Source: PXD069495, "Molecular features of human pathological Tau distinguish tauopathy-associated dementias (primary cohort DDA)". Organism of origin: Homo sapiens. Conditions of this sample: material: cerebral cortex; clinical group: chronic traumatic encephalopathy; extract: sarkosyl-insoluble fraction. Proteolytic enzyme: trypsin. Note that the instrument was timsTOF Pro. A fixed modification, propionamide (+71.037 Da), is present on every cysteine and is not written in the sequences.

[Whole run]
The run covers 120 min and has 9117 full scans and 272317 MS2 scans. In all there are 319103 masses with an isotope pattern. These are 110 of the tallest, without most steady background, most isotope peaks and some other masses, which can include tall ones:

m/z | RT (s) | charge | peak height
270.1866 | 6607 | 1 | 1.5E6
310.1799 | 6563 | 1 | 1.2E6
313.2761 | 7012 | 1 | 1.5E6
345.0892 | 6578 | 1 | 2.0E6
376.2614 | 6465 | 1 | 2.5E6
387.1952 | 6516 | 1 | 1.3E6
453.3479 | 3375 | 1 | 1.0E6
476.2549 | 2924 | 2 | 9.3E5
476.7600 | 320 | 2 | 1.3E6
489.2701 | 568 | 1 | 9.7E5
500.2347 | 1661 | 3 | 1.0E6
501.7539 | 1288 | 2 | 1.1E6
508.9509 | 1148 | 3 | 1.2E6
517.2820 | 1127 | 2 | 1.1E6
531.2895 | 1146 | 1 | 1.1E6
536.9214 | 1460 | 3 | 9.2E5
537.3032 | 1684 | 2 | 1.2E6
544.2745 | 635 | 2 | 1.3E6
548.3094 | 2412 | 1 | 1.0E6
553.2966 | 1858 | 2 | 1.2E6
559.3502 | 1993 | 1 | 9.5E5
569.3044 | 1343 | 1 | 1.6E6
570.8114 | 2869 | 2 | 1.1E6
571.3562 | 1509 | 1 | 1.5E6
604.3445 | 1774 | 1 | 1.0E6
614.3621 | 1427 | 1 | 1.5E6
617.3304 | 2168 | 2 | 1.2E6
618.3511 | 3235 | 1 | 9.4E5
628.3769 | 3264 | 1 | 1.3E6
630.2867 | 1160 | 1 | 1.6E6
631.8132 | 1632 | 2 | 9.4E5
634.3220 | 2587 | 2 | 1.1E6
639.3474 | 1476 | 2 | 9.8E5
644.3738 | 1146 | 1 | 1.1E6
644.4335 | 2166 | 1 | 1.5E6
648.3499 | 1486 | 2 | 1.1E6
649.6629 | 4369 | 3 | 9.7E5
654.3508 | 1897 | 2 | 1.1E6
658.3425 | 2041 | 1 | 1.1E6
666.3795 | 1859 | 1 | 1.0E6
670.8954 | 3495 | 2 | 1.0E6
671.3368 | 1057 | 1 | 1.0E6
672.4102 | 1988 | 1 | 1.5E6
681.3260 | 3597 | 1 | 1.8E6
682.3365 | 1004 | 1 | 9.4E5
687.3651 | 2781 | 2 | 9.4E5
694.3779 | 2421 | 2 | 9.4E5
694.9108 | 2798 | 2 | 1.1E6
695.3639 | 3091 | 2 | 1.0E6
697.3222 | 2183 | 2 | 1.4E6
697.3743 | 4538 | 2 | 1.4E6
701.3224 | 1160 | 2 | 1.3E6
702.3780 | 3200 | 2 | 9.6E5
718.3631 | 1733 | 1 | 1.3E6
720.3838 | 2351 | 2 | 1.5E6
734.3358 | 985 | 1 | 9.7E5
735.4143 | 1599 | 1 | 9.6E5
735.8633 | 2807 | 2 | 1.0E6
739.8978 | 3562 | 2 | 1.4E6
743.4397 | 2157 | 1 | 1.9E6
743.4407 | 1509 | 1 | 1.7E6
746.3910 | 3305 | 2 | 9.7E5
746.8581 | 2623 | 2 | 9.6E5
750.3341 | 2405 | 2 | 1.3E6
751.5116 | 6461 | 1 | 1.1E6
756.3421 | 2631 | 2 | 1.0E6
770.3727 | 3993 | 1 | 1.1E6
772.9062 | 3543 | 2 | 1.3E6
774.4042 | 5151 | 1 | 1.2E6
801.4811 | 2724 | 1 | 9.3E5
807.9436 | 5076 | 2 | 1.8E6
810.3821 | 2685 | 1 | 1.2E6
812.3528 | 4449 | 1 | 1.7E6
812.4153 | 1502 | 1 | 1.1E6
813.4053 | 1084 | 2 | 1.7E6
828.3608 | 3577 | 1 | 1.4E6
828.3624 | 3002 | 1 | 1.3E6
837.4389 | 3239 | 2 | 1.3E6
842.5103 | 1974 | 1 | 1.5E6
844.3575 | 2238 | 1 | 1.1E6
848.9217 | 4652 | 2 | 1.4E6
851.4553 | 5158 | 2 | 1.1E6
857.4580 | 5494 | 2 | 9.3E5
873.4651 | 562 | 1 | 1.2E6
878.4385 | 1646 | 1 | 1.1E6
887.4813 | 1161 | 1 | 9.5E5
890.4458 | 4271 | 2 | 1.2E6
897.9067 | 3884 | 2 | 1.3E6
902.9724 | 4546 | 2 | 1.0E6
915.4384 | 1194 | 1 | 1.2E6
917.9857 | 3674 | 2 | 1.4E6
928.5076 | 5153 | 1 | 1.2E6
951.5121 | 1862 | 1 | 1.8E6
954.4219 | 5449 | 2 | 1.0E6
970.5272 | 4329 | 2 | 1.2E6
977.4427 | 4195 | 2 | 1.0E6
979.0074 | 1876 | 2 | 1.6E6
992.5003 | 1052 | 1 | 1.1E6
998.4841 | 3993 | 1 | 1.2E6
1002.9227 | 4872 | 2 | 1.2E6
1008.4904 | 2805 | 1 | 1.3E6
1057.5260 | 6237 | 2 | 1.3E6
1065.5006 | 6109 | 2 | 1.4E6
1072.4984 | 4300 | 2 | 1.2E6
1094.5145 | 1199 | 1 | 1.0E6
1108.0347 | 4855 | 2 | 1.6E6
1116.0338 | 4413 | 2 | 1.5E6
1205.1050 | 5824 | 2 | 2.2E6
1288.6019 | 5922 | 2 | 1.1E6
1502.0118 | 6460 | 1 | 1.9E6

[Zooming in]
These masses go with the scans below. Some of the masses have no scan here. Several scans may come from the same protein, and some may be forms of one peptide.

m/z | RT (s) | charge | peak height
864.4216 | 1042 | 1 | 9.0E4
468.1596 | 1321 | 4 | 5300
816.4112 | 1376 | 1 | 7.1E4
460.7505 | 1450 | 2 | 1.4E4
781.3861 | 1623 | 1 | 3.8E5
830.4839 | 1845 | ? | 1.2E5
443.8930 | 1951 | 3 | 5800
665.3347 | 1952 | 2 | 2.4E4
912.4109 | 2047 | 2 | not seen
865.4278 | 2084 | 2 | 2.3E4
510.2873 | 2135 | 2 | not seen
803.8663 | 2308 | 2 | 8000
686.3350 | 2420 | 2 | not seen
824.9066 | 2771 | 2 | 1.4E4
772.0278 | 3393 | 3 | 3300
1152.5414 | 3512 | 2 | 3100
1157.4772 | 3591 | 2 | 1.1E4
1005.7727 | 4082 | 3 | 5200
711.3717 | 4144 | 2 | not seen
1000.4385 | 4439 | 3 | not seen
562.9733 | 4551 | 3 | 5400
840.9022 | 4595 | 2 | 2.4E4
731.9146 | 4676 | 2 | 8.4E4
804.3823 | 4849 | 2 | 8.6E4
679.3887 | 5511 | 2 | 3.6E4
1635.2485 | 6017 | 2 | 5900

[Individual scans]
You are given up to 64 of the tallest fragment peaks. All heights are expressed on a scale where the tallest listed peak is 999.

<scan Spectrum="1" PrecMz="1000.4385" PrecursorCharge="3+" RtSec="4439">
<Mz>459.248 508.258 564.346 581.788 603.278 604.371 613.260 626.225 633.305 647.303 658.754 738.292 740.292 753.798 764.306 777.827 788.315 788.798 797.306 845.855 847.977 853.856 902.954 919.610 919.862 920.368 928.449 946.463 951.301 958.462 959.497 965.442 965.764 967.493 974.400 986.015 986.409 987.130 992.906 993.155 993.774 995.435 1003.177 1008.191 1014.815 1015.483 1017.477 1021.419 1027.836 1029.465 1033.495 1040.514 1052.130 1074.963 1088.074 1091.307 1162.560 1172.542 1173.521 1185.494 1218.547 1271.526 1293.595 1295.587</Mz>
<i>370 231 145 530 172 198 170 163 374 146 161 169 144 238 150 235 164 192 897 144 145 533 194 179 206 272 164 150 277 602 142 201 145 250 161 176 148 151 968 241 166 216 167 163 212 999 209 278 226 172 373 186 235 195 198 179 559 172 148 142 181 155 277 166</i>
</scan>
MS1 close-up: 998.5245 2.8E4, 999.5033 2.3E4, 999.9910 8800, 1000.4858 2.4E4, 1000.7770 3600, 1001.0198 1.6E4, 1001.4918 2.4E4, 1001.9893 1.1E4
Peptide: SLDQTDMHGDSEYNIMFGPDICGPGTK
P(correct): 90%
Fragment matches:
m/z 1015.483: y10+
m/z 992.906: b17++
m/z 797.306: b14++
m/z 958.462: y9+
m/z 1162.560: y11+
m/z 853.856: b15++
m/z 581.788: y11++
m/z 633.305: y6+
m/z 459.248: y5+
m/z 1021.419: b18++
m/z 1293.595: y12+
m/z 508.258: y10++
m/z 788.798: b14-NH3++
m/z 788.315: b14-H2O++
m/z 658.754: b12++
m/z 647.303: y12++
m/z 740.292: b13++

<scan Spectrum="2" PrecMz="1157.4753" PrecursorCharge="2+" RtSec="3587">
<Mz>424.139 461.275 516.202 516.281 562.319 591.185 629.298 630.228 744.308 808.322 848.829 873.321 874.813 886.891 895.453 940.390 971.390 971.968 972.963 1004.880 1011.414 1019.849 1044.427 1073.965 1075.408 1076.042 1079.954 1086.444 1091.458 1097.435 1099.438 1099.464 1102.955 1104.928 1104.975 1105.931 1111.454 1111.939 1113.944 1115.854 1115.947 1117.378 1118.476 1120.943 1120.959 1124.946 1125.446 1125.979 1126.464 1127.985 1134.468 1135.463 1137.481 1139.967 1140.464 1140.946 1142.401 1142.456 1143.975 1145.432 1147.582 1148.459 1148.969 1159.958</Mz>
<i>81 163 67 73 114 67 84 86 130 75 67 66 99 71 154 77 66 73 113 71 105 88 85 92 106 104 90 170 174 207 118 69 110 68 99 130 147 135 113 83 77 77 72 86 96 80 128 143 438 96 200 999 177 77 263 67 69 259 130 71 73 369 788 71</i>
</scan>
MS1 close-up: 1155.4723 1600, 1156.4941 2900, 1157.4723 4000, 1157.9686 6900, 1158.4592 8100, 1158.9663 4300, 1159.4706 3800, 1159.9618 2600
Peptide: no reliable match

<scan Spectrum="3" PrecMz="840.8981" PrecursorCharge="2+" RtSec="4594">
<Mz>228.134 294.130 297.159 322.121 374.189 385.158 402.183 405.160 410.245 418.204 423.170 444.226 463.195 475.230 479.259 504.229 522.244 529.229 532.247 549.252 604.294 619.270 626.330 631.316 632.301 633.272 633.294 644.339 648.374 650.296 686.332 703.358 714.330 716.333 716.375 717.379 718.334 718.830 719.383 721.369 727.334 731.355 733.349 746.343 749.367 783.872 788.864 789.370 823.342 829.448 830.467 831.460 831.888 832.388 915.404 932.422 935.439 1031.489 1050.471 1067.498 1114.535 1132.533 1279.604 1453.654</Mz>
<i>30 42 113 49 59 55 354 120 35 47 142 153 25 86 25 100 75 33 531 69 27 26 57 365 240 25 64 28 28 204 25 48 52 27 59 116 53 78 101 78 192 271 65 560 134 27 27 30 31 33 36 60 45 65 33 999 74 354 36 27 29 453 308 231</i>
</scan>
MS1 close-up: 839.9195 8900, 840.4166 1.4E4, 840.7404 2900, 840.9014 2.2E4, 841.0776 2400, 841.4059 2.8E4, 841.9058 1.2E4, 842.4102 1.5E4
Peptide: NICFTVWDVGGQDR
P(correct): 99%
Fragment matches:
m/z 932.422: y8+
m/z 746.343: y7+
m/z 532.247: y5+
m/z 1132.533: y10+
m/z 631.316: y6+
m/z 402.183: b3+
m/z 1031.489: y9+
m/z 1279.604: y11+
m/z 731.355: b6-H2O+
m/z 1453.654: y12+
m/z 650.296: b5+
m/z 727.334: y12++
m/z 423.170: internal CFT
m/z 749.367: b6+
m/z 405.160: internal CFT-H2O
m/z 475.230: y4+
m/z 721.369: a6+
m/z 935.439: b7+
m/z 549.252: b4+
m/z 832.388: precursor-NH3++
m/z 374.189: a3+
m/z 385.158: b3-NH3+
m/z 322.121: internal CF
m/z 418.204: y3+
m/z 831.888: precursor-H2O++
m/z 1050.471: b8+
m/z 915.404: y8-NH3+
m/z 228.134: b2+
m/z 1114.535: y10-H2O+
m/z 783.872: y13++
m/z 633.272: b5-NH3+

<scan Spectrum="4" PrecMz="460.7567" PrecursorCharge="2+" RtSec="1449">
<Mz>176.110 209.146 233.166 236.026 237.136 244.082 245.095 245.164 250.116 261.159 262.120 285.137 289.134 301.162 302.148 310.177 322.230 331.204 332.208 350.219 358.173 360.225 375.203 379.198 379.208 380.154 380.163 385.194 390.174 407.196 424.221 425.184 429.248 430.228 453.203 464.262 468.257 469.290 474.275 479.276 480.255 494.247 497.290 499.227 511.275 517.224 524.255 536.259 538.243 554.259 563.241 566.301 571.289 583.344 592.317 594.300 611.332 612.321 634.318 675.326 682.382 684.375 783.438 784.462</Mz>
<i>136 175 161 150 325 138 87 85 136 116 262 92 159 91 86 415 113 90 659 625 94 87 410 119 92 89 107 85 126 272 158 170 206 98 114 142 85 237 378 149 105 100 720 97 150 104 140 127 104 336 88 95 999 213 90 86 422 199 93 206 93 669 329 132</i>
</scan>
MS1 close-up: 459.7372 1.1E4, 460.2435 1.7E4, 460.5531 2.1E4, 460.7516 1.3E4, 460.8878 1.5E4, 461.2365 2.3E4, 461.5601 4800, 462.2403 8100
Peptide: HVIFNYK
P(correct): 98%
Fragment matches:
m/z 571.289: y4+
m/z 497.290: b4+
m/z 684.375: y5+
m/z 332.208: b3-H2O+
m/z 350.219: b3+
m/z 611.332: b5+
m/z 310.177: y2+
m/z 375.203: internal IFN
m/z 474.275: internal VIFN
m/z 554.259: y4-NH3+
m/z 783.438: y6+
m/z 237.136: b2+
m/z 407.196: y3-NH3+
m/z 262.120: internal FN
m/z 469.290: a4+
m/z 425.184: internal FNY
m/z 233.166: internal IF-CO
m/z 424.221: y3+
m/z 479.276: b4-H2O+
m/z 261.159: internal IF
m/z 594.300: b5-NH3+

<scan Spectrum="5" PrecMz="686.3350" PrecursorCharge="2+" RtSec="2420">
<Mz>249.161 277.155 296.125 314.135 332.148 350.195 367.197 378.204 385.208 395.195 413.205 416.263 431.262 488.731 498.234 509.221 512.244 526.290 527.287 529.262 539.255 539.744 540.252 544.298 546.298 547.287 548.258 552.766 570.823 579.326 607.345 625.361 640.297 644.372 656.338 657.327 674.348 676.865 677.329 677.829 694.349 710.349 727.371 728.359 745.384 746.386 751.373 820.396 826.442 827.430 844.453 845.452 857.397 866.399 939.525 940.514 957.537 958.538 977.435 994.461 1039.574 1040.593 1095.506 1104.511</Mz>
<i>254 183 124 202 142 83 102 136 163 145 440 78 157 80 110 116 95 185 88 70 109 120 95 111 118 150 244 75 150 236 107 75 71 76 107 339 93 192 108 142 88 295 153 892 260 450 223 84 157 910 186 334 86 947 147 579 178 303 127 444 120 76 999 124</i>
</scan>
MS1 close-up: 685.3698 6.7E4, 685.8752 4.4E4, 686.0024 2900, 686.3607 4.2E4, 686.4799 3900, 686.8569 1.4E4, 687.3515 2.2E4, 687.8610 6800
Peptide: no confident match

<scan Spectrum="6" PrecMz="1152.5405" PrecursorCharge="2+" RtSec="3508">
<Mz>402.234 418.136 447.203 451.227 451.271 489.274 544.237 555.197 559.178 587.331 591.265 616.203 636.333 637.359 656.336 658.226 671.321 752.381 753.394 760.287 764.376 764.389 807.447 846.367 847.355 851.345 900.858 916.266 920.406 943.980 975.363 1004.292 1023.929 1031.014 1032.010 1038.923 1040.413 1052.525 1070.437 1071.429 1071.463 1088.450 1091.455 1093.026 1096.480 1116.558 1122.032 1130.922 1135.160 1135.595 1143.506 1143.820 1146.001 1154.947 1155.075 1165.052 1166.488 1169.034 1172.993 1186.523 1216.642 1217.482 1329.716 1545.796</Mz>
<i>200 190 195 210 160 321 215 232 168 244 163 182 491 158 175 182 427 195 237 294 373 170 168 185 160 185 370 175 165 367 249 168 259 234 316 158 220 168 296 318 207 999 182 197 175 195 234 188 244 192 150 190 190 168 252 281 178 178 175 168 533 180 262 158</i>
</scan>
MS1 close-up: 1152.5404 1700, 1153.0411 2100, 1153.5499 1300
Peptide: ENCPACSQLPQNIQFSPSAK
P(correct): 90%
Fragment matches:
m/z 1088.450: b9+
m/z 1216.642: y11+
m/z 636.333: y6+
m/z 671.321: internal PACSQL
m/z 943.980: y17++
m/z 489.274: y5+
m/z 1071.429: b9-NH3+
m/z 1070.437: b9-H2O+
m/z 760.287: b6+
m/z 1329.716: y12+
m/z 975.363: b8+
m/z 1031.014: y18++
m/z 402.234: y4+
m/z 418.136: b3+
m/z 764.389: y7+

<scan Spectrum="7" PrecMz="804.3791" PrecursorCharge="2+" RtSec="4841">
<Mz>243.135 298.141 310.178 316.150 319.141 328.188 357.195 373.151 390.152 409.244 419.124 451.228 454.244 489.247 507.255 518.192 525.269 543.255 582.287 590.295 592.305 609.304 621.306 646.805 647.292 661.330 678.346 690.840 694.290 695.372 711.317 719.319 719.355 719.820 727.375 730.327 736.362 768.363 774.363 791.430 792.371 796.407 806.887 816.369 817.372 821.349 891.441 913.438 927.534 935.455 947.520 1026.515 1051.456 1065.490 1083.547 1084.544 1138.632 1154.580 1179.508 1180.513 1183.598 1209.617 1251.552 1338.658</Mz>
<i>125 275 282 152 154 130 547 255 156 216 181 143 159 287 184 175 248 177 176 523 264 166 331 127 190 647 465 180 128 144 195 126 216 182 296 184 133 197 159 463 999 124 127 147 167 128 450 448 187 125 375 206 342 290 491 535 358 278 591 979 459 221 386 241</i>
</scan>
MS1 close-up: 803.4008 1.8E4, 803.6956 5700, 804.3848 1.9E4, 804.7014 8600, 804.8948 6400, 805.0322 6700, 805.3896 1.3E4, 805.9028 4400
Peptide: GLWADCVMATGLYH
P(correct): 99%
Fragment matches:
m/z 792.371: y7+
m/z 1180.513: y10+
m/z 661.330: y6+
m/z 357.195: b3+
m/z 590.295: y5+
m/z 891.441: y8+
m/z 1251.552: y11+
m/z 1065.490: y9+
m/z 489.247: y4+
m/z 373.151: internal WAD
m/z 719.820: y12++ isotope
m/z 543.255: b5+
m/z 774.363: y7-H2O+
m/z 319.141: y2+
m/z 816.369: b7+
m/z 719.319: y12++

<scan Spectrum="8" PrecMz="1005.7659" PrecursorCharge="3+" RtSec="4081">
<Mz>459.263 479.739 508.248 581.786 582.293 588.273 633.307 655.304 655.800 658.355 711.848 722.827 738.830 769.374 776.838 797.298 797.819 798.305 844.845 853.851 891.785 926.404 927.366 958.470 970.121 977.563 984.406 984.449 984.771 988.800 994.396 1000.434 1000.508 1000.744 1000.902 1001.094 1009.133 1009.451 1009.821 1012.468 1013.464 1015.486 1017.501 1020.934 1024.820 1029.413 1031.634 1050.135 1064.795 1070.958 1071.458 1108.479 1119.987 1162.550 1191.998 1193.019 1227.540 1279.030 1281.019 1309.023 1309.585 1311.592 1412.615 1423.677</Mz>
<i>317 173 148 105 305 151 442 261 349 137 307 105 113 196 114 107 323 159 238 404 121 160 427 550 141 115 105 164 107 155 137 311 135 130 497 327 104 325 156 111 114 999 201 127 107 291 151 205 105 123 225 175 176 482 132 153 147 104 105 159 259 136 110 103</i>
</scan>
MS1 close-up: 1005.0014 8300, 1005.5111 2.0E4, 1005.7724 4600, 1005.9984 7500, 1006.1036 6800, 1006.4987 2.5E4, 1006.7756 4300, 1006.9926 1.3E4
Relative to scan 1, the neutral mass is about 15.98 Da heavier. Shared peaks include scan 1's b14++, b15++, y6+, y9+, y10+, y10++, y11+ and y11++. Moved by the same mass, divided by the ion's charge: scan 1's b17++ to 1000.902, b18++ to 1029.413, y12+ to 1309.585, y12++ to 655.304.
Peptide: SLDQTDMHGDSEYNIM[+15.9949]FGPDICGPGTK
P(correct): 90%
Fragment matches:
m/z 1015.486: y10+
m/z 958.470: y9+
m/z 1000.902: b17++
m/z 1162.550: y11+
m/z 633.307: y6+
m/z 927.366: b16++
m/z 853.851: b15++
m/z 655.800: y12++ isotope
m/z 459.263: y5+
m/z 711.848: y13++
m/z 1029.413: b18++
m/z 655.304: y12++
m/z 1309.585: y12+
m/z 844.845: b15-H2O++
m/z 479.739: y9++
m/z 508.248: y10++
m/z 1191.998: b21++
m/z 797.298: b14++
m/z 581.786: y11++
m/z 1279.030: b22++

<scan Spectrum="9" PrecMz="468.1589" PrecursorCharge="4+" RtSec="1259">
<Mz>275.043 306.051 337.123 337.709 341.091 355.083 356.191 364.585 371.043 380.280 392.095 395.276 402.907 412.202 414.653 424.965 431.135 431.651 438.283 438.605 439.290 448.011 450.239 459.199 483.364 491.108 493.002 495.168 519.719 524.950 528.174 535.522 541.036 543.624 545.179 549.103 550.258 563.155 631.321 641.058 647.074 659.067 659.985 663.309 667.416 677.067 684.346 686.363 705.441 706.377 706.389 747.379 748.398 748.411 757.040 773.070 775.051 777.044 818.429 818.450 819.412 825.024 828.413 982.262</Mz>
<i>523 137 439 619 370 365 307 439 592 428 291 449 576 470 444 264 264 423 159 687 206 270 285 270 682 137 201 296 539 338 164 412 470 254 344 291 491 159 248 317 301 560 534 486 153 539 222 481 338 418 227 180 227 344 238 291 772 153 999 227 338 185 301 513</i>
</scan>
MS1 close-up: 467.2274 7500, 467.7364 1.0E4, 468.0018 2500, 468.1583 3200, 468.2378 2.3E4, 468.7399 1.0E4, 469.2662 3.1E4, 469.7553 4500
Peptide: unassigned

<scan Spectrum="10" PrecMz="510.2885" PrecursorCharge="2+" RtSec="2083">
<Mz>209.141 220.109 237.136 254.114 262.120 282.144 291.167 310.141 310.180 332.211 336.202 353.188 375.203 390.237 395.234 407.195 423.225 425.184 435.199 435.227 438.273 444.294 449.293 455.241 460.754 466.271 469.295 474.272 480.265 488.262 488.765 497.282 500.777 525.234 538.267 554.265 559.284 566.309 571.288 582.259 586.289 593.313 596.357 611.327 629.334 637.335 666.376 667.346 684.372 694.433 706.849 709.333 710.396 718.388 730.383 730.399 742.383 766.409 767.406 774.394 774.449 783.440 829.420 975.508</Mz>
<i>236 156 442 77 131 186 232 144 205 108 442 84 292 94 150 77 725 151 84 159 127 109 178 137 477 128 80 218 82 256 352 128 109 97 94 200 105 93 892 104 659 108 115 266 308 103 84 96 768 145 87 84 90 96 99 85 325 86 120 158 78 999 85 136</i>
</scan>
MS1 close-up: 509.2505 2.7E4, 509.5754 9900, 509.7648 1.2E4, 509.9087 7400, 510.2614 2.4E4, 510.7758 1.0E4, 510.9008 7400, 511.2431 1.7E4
Against scan 4, this peptide measures about 99.06 Da heavier. The peaks in common include that scan's y2+, y4+, y5+ and y6+. Shifted by that mass: that scan's b2+ to 336.202 (b3+ here), b3+ to 449.293 (b4+ here), b4+ to 596.357 (b5+ here), b5+ to 710.396 (b6+ here).
Peptide: VHVIFNYK
P(correct): 99%
Fragment matches:
m/z 783.440: y6+
m/z 571.288: y4+
m/z 684.372: y5+
m/z 460.754: y7++
m/z 336.202: b3+
m/z 237.136: b2+
m/z 375.203: internal IFN
m/z 209.141: a2+
m/z 474.272: internal VIFN
m/z 310.180: y2+
m/z 554.265: y4-NH3+
m/z 449.293: b4+
m/z 425.184: internal FNY
m/z 596.357: b5+
m/z 667.346: y5-NH3+
m/z 538.267: internal IFNY
m/z 710.396: b6+
m/z 766.409: y6-NH3+
m/z 407.195: y3-NH3+

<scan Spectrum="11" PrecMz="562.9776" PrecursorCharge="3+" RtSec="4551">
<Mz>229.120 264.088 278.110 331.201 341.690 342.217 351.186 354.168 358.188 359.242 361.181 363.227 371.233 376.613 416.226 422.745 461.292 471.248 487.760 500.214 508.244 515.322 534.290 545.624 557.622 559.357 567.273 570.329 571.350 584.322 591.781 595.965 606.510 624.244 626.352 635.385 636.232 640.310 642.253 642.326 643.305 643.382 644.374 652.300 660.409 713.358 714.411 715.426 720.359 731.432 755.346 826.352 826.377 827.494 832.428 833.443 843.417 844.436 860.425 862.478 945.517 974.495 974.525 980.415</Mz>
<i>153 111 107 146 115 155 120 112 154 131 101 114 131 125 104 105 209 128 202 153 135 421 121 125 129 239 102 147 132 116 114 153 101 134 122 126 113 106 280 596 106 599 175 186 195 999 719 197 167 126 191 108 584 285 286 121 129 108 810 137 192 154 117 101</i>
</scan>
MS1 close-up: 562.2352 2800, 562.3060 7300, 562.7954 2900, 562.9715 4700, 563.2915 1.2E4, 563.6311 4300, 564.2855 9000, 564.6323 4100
Peptide: RQELDAFLAQALSPK
P(correct): 99%
Fragment matches:
m/z 713.358: b6+
m/z 860.425: b7+
m/z 714.411: y7+
m/z 643.382: y6+
m/z 642.326: b5+
m/z 515.322: y5+
m/z 827.494: y8+
m/z 331.201: y3+
m/z 626.352: y6-NH3+

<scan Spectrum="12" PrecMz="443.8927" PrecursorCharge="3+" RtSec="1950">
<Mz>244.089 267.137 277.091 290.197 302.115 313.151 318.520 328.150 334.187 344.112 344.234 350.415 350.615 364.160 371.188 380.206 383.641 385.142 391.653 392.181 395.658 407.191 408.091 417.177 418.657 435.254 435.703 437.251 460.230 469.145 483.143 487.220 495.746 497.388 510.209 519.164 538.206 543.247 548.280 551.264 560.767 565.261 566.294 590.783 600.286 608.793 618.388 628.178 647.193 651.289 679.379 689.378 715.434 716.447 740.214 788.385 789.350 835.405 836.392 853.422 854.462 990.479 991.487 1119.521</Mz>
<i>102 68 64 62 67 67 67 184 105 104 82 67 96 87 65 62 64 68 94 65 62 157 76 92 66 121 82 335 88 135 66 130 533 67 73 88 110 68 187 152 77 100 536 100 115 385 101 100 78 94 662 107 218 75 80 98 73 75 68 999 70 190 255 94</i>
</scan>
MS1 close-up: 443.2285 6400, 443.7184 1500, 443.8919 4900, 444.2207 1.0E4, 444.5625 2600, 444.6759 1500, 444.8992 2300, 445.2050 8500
Peptide: LPEHCIEYVR
P(correct): 99%
Fragment matches:
m/z 853.422: y6+
m/z 679.379: y5+
m/z 566.294: y4+
m/z 495.746: y7++
m/z 608.793: y9++
m/z 437.251: y3+
m/z 990.479: y7+
m/z 548.280: y4-H2O+
m/z 551.264: y8-H2O++
m/z 600.286: y9-NH3++
m/z 538.206: internal PEHC
m/z 651.289: b5+
m/z 1119.521: y8+
m/z 417.177: internal CIE
m/z 364.160: internal PEH
m/z 835.405: y6-H2O+
m/z 836.392: y6-NH3+
m/z 392.181: internal EYV

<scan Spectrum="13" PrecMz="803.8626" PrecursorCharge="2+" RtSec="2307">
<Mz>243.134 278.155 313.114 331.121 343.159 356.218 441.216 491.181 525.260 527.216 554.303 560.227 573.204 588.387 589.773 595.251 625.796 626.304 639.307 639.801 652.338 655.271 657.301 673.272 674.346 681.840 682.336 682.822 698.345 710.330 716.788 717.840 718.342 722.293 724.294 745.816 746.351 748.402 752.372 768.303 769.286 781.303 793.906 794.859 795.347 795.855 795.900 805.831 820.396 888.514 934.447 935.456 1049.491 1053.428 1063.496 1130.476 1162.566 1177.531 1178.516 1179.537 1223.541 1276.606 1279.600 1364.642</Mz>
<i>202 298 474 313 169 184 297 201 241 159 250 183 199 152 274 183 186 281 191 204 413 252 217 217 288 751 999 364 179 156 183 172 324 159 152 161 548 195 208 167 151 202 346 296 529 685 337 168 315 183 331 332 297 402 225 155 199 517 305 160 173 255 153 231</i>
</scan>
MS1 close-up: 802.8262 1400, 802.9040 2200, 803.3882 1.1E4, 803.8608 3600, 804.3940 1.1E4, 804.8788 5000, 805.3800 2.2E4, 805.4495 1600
Peptide: DGASVNENHEIYMK
P(correct): 99%
Fragment matches:
m/z 795.855: precursor-NH3++ isotope
m/z 746.351: y13++
m/z 795.347: precursor-NH3++
m/z 1177.531: y9+
m/z 313.114: b4-H2O+
m/z 1053.428: b10+
m/z 935.456: y7+ isotope
m/z 934.447: y7+
m/z 820.396: y6+
m/z 331.121: b4+
m/z 278.155: y2+
m/z 441.216: y3+
m/z 794.859: precursor-H2O++
m/z 1276.606: y10+
m/z 655.271: b7-H2O+
m/z 554.303: y4+
m/z 1063.496: y8+
m/z 673.272: b7+
m/z 717.840: y12++
m/z 527.216: b10++
m/z 722.293: b13-NH3++

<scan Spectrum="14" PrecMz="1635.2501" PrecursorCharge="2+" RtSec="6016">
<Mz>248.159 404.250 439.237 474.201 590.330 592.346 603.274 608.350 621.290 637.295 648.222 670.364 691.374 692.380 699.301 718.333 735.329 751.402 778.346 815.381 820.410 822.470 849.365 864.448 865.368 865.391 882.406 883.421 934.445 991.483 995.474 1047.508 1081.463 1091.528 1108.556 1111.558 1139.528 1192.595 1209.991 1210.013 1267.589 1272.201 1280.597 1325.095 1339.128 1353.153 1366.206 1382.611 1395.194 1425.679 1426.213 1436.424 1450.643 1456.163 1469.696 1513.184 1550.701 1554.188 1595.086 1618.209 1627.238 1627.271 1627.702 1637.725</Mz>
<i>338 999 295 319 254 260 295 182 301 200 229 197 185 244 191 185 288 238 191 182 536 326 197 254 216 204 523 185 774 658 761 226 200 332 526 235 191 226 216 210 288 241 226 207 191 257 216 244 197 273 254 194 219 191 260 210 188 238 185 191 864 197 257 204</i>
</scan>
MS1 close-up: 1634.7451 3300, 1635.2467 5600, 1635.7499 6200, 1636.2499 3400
Peptide: SGTIFDNFLITN[+0.9840]DEAYAEEFGNETWGVTK
P(correct): 80%
Lower-ranked matches: SGTIFDNFLITNDEAYAEEFGNETWGVTK picked at isotope +1 (prob. 10%)
Fragment matches under the best match:
m/z 404.250: y4+
m/z 934.445: y8+
m/z 995.474: b9+
m/z 991.483: y9+
m/z 820.410: y7+
m/z 1108.556: b10+
m/z 882.406: b8+
m/z 248.159: y2+
m/z 1091.528: b10-NH3+
m/z 621.290: b6+
m/z 603.274: b6-H2O+
m/z 735.329: b7+
m/z 1267.589: y11+
m/z 590.330: y5+
m/z 1382.611: y24++
m/z 1554.188: y27-H2O++
m/z 1192.595: b11-NH3+
m/z 1450.643: y13-NH3+
m/z 865.368: b8-NH3+
m/z 1325.095: y23++
m/z 1081.463: y19++
m/z 1456.163: y25++
m/z 1550.701: b14-H2O+
m/z 691.374: y6+

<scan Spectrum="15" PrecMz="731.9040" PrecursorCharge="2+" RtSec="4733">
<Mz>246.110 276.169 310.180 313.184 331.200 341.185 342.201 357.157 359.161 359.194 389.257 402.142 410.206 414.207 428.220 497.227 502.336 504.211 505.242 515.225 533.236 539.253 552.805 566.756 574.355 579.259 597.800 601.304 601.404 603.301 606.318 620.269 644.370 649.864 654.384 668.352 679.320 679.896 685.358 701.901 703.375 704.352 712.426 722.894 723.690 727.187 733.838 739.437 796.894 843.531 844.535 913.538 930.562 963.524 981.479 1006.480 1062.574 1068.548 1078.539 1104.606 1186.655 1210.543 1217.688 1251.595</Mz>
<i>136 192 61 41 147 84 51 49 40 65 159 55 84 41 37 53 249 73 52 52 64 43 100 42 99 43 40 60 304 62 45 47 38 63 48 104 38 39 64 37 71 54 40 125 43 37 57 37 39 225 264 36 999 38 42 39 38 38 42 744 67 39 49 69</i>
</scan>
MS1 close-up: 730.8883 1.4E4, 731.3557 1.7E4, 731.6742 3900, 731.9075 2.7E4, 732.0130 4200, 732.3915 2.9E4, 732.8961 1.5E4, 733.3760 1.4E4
Peptide: TGSLCSLEVLITR
P(correct): 99%
Fragment matches:
m/z 930.562: y8+
m/z 1104.606: y9+
m/z 601.404: y5+
m/z 502.336: y4+
m/z 843.531: y7+
m/z 276.169: y2+
m/z 389.257: y3+
m/z 331.200: a4+
m/z 246.110: b3+
m/z 722.894: precursor-H2O++
m/z 552.805: y9++
m/z 341.185: b4-H2O+
m/z 504.211: internal CSLE
m/z 359.194: b4+
m/z 533.236: b5+
m/z 515.225: b5-H2O+
m/z 505.242: a5+
m/z 342.201: internal LEV
m/z 1217.688: y10+
m/z 620.269: b6+
m/z 712.426: y6-H2O+
m/z 913.538: y8-NH3+

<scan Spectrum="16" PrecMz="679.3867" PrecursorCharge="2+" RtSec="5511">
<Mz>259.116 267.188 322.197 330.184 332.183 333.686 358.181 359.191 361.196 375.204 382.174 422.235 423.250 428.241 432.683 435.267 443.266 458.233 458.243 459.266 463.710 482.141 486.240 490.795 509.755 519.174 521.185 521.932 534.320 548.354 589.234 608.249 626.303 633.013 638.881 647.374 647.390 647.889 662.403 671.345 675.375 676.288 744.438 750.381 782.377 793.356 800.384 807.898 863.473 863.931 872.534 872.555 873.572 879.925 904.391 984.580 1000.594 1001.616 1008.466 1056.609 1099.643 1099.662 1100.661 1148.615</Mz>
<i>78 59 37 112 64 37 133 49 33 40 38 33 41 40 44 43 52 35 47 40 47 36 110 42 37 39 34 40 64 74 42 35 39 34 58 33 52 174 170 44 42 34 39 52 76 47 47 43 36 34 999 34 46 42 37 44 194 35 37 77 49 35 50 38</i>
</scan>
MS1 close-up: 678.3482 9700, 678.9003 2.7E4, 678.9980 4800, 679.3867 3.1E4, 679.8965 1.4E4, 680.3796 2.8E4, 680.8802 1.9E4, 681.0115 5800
Peptide: [+27.9949]-VMVQPINLIFR
P(correct): 85%
Fragment matches:
m/z 872.534: y7+
m/z 1000.594: y8+
m/z 662.403: y5+
m/z 358.181: b3+
m/z 330.184: a3+
m/z 486.240: b4+
m/z 259.116: b2+
m/z 548.354: y4+
m/z 458.243: a4+
m/z 435.267: y3+
m/z 1099.662: y9+

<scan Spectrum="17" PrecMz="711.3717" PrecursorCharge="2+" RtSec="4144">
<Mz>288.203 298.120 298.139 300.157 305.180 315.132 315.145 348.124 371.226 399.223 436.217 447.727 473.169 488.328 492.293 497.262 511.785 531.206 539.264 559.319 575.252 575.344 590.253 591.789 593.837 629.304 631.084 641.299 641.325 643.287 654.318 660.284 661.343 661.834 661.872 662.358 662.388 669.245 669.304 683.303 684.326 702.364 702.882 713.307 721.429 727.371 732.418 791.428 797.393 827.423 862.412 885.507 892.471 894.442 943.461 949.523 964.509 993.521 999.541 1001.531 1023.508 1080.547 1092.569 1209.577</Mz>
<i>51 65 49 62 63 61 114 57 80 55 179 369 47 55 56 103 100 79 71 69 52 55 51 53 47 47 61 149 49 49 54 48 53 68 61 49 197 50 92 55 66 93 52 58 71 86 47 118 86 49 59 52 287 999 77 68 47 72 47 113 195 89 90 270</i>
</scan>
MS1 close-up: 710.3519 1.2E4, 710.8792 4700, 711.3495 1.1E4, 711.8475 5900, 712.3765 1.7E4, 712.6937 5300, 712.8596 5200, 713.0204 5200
Peptide: VLGEMTELLSSSR
P(correct): 99%
Fragment matches:
m/z 892.471: y8+
m/z 1209.577: y11+
m/z 662.388: y6+
m/z 1023.508: y9+
m/z 436.217: y4+
m/z 791.428: y7+
m/z 702.364: precursor-H2O++
m/z 371.226: a4+
m/z 661.834: y12++
m/z 300.157: internal LGE
m/z 399.223: b4+

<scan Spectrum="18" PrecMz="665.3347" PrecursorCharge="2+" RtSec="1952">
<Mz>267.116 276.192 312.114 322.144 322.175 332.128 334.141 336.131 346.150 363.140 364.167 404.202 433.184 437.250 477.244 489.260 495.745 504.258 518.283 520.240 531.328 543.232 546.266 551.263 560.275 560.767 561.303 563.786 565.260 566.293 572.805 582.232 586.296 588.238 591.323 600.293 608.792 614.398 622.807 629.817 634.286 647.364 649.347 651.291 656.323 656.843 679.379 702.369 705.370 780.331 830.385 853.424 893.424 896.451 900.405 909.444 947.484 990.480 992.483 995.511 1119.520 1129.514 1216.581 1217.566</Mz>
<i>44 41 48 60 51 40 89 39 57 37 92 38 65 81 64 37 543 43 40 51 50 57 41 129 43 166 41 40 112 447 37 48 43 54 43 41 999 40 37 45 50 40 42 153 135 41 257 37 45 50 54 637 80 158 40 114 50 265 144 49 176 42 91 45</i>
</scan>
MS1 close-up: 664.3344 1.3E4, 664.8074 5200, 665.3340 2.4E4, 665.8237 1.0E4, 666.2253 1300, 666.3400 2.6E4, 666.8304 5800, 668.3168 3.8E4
The same neutral mass as scan 12, at another charge and at about the same time. The peaks in common include scan 12's y3+, y4+, y5+, y6+, y7+, y7++, y8+ and y9++.
Peptide: LPEHCIEYVR
P(correct): 99%
Fragment matches:
m/z 608.792: y9++
m/z 853.424: y6+
m/z 495.745: y7++
m/z 566.293: y4+
m/z 990.480: y7+
m/z 679.379: y5+
m/z 1119.520: y8+
m/z 651.291: b5+
m/z 656.323: precursor-H2O++
m/z 551.263: y8-H2O++
m/z 1216.581: y9+
m/z 437.250: y3+
m/z 893.424: b7+
m/z 477.244: b4+
m/z 322.175: b3-H2O+
m/z 780.331: internal PEHCIE
m/z 312.114: internal HC
m/z 560.275: y8++

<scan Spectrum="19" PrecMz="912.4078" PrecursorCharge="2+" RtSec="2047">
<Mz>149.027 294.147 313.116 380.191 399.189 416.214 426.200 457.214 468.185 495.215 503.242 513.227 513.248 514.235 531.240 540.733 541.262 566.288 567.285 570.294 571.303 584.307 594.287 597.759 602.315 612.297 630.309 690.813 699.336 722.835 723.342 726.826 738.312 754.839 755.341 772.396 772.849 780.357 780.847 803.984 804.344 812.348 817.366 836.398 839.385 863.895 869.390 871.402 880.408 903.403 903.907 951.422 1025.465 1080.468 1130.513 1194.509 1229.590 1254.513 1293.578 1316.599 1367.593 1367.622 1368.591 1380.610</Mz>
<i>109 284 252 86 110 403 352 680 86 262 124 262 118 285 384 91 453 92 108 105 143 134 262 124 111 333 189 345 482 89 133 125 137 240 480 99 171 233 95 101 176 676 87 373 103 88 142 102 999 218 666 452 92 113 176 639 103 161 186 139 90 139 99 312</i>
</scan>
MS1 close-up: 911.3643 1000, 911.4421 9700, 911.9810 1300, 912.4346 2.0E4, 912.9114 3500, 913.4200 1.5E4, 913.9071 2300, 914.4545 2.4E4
Peptide: SLDGASVNEN[+0.9840]HEIYM[+15.9949]K
P(correct): 99%
Fragment matches:
m/z 880.408: precursor-CH4SO++
m/z 457.214: y3+
m/z 812.348: y14++
m/z 903.907: precursor-NH3++
m/z 1194.509: y9+
m/z 699.336: y5+
m/z 951.422: y7+
m/z 531.240: b6+
m/z 836.398: y6+
m/z 426.200: b5-H2O+
m/z 690.813: y11++
m/z 612.297: b7-H2O+
m/z 1380.610: y11+
m/z 294.147: y2+
m/z 513.227: b6-H2O+
m/z 754.839: y13++
m/z 780.357: y14-CH4SO++
m/z 903.403: precursor-H2O++
m/z 630.309: b7+
m/z 1293.578: y10+
m/z 1130.513: y9-CH4SO+
m/z 1254.513: b12+
m/z 723.342: y13-CH4SO++ isotope
m/z 597.759: y9++
m/z 503.242: a6+
m/z 1080.468: y8+
m/z 602.315: a7+
m/z 570.294: y4+
m/z 772.396: y6-CH4SO+
m/z 1368.591: b13+ isotope
m/z 540.733: y8++
m/z 1367.593: b13+
m/z 722.835: y13-CH4SO++
m/z 380.191: internal HEI

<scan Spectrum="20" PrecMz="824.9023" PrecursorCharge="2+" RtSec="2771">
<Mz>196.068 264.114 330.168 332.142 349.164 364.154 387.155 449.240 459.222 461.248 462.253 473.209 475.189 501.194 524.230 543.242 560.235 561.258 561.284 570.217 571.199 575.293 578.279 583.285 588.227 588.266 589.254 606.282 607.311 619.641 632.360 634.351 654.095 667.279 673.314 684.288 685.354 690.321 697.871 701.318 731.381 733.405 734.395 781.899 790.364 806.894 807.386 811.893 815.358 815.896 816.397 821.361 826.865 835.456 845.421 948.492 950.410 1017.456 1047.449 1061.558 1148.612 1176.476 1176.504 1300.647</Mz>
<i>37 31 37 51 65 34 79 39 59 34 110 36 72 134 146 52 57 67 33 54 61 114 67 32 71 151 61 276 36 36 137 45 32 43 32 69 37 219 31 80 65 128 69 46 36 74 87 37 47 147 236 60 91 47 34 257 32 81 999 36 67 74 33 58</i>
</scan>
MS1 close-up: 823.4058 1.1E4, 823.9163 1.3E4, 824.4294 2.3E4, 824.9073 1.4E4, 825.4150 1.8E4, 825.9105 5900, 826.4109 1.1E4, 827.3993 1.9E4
Peptide: SPSDNSLNTTGIICR
P(correct): 98%
Fragment matches:
m/z 948.492: y8+
m/z 816.397: precursor-NH3++
m/z 815.896: precursor-H2O++
m/z 632.360: y5+
m/z 501.194: b5+
m/z 733.405: y6+
m/z 462.253: y3+
m/z 1017.456: b10+
m/z 701.318: b7+
m/z 387.155: b4+
m/z 588.227: b6+
m/z 684.288: b7-NH3+
m/z 1148.612: y10+
m/z 349.164: y2+
m/z 571.199: b6-NH3+
m/z 1300.647: b13+
m/z 560.235: a6+
m/z 570.217: b6-H2O+
m/z 332.142: y2-NH3+
m/z 815.358: b8+
m/z 1061.558: y9+
m/z 673.314: a7+

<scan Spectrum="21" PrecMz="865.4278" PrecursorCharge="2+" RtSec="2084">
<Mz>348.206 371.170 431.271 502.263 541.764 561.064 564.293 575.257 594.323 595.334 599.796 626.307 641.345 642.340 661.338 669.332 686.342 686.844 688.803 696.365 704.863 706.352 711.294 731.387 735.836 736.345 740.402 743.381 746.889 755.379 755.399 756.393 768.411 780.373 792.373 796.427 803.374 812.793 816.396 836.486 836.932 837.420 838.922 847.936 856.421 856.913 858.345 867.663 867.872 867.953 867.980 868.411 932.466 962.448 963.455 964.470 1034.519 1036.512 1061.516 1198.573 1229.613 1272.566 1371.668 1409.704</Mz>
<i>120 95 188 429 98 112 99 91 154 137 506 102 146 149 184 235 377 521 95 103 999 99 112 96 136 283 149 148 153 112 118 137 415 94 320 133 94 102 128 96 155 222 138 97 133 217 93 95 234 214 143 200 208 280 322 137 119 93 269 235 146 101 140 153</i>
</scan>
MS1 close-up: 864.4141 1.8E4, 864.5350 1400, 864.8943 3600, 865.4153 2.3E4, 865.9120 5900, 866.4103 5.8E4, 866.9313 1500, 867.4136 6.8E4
Peptide: unassigned

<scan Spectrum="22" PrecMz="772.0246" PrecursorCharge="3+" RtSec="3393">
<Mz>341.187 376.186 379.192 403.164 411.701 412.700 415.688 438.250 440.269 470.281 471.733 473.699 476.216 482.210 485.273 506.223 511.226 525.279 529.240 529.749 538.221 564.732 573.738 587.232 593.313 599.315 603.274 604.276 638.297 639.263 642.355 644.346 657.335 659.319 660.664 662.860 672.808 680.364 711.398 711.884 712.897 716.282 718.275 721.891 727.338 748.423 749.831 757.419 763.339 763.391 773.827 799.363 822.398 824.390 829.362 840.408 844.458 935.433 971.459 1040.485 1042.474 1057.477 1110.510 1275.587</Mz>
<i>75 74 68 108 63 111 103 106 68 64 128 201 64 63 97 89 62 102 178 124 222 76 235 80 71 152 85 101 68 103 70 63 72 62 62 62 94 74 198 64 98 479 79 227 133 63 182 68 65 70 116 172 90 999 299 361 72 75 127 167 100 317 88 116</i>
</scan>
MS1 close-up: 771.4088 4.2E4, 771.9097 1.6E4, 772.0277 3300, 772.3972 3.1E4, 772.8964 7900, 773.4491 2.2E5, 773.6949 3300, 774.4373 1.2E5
Peptide: HFCQEILDFASQPSDSPGHK
P(correct): 99%
Fragment matches:
m/z 824.390: y8+
m/z 716.282: b5+
m/z 1057.477: b8+
m/z 829.362: b6+
m/z 529.240: b8++
m/z 727.338: y7+
m/z 471.733: b7++
m/z 1275.587: b10+
m/z 412.700: y8++
m/z 438.250: y4+
m/z 525.279: y5+
m/z 672.808: b11-H2O++
m/z 1110.510: y11+
m/z 587.232: b4+
m/z 341.187: y3+
m/z 935.433: y9-NH3+
m/z 376.186: internal LDF
m/z 638.297: b10++

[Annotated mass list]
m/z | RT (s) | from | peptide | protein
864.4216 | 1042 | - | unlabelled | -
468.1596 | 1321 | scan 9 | unlabelled | -
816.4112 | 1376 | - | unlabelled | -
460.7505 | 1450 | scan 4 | HVIFNYK | CALR
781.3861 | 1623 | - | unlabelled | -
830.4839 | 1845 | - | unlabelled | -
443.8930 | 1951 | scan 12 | LPEHCIEYVR | UBA3
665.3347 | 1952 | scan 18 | LPEHCIEYVR | UBA3
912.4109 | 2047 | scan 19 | SLDGASVNEN[+0.9840]HEIYM[+15.9949]K | EPB41L3 (or a close relative)
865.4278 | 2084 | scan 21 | unlabelled | -
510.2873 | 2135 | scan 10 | VHVIFNYK | CALR
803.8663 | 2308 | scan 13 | DGASVNENHEIYMK | EPB41L3 (or a close relative)
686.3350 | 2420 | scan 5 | unlabelled | -
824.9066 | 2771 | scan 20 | SPSDNSLNTTGIICR | TRAPPC10
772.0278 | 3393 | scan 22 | HFCQEILDFASQPSDSPGHK | TRAPPC10
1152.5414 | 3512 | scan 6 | ENCPACSQLPQNIQFSPSAK | UBA3
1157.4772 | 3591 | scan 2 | unlabelled | -
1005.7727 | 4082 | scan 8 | SLDQTDMHGDSEYNIM[+15.9949]FGPDICGPGTK | CALR
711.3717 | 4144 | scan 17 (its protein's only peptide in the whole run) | VLGEMTELLSSSR | RASGRP1 (rests on one peptide)
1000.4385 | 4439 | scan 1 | SLDQTDMHGDSEYNIMFGPDICGPGTK | CALR
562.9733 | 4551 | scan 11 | RQELDAFLAQALSPK | FAM120A
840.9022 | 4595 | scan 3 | NICFTVWDVGGQDR | ARF4
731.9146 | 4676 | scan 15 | TGSLCSLEVLITR | TRAPPC10
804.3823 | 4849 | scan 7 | GLWADCVMATGLYH | CLDN11
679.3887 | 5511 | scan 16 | [+27.9949]-VMVQPINLIFR | SNRPE
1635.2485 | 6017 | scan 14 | SGTIFDNFLITN[+0.9840]DEAYAEEFGNETWGVTK (uncertain) | CALR

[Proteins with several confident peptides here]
- Scans 1, 4, 8, 10 and 14: 4 peptides of Calreticulin (CALR, P27797). These scans cover residues 116-142, 144-151 and 323-351 of its 417 residues.
- Scans 6, 12 and 18: 2 peptides of NEDD8-activating enzyme E1 catalytic subunit (UBA3, Q8TBC4). These scans cover residues 245-254 and 362-381 of its 463 residues.
- Scans 13 and 19: 2 peptides of Isoform 4 of Band 4.1-like protein 3 (EPB41L3, Q9Y2J2-4). These scans cover residues 443-458 of its 883 residues. Each could also come from a close relative.
- Scans 15, 20 and 22: 3 peptides of Trafficking protein particle complex subunit 10 (TRAPPC10, P48553). These scans cover residues 558-577, 683-697 and 1076-1088 of its 1259 residues.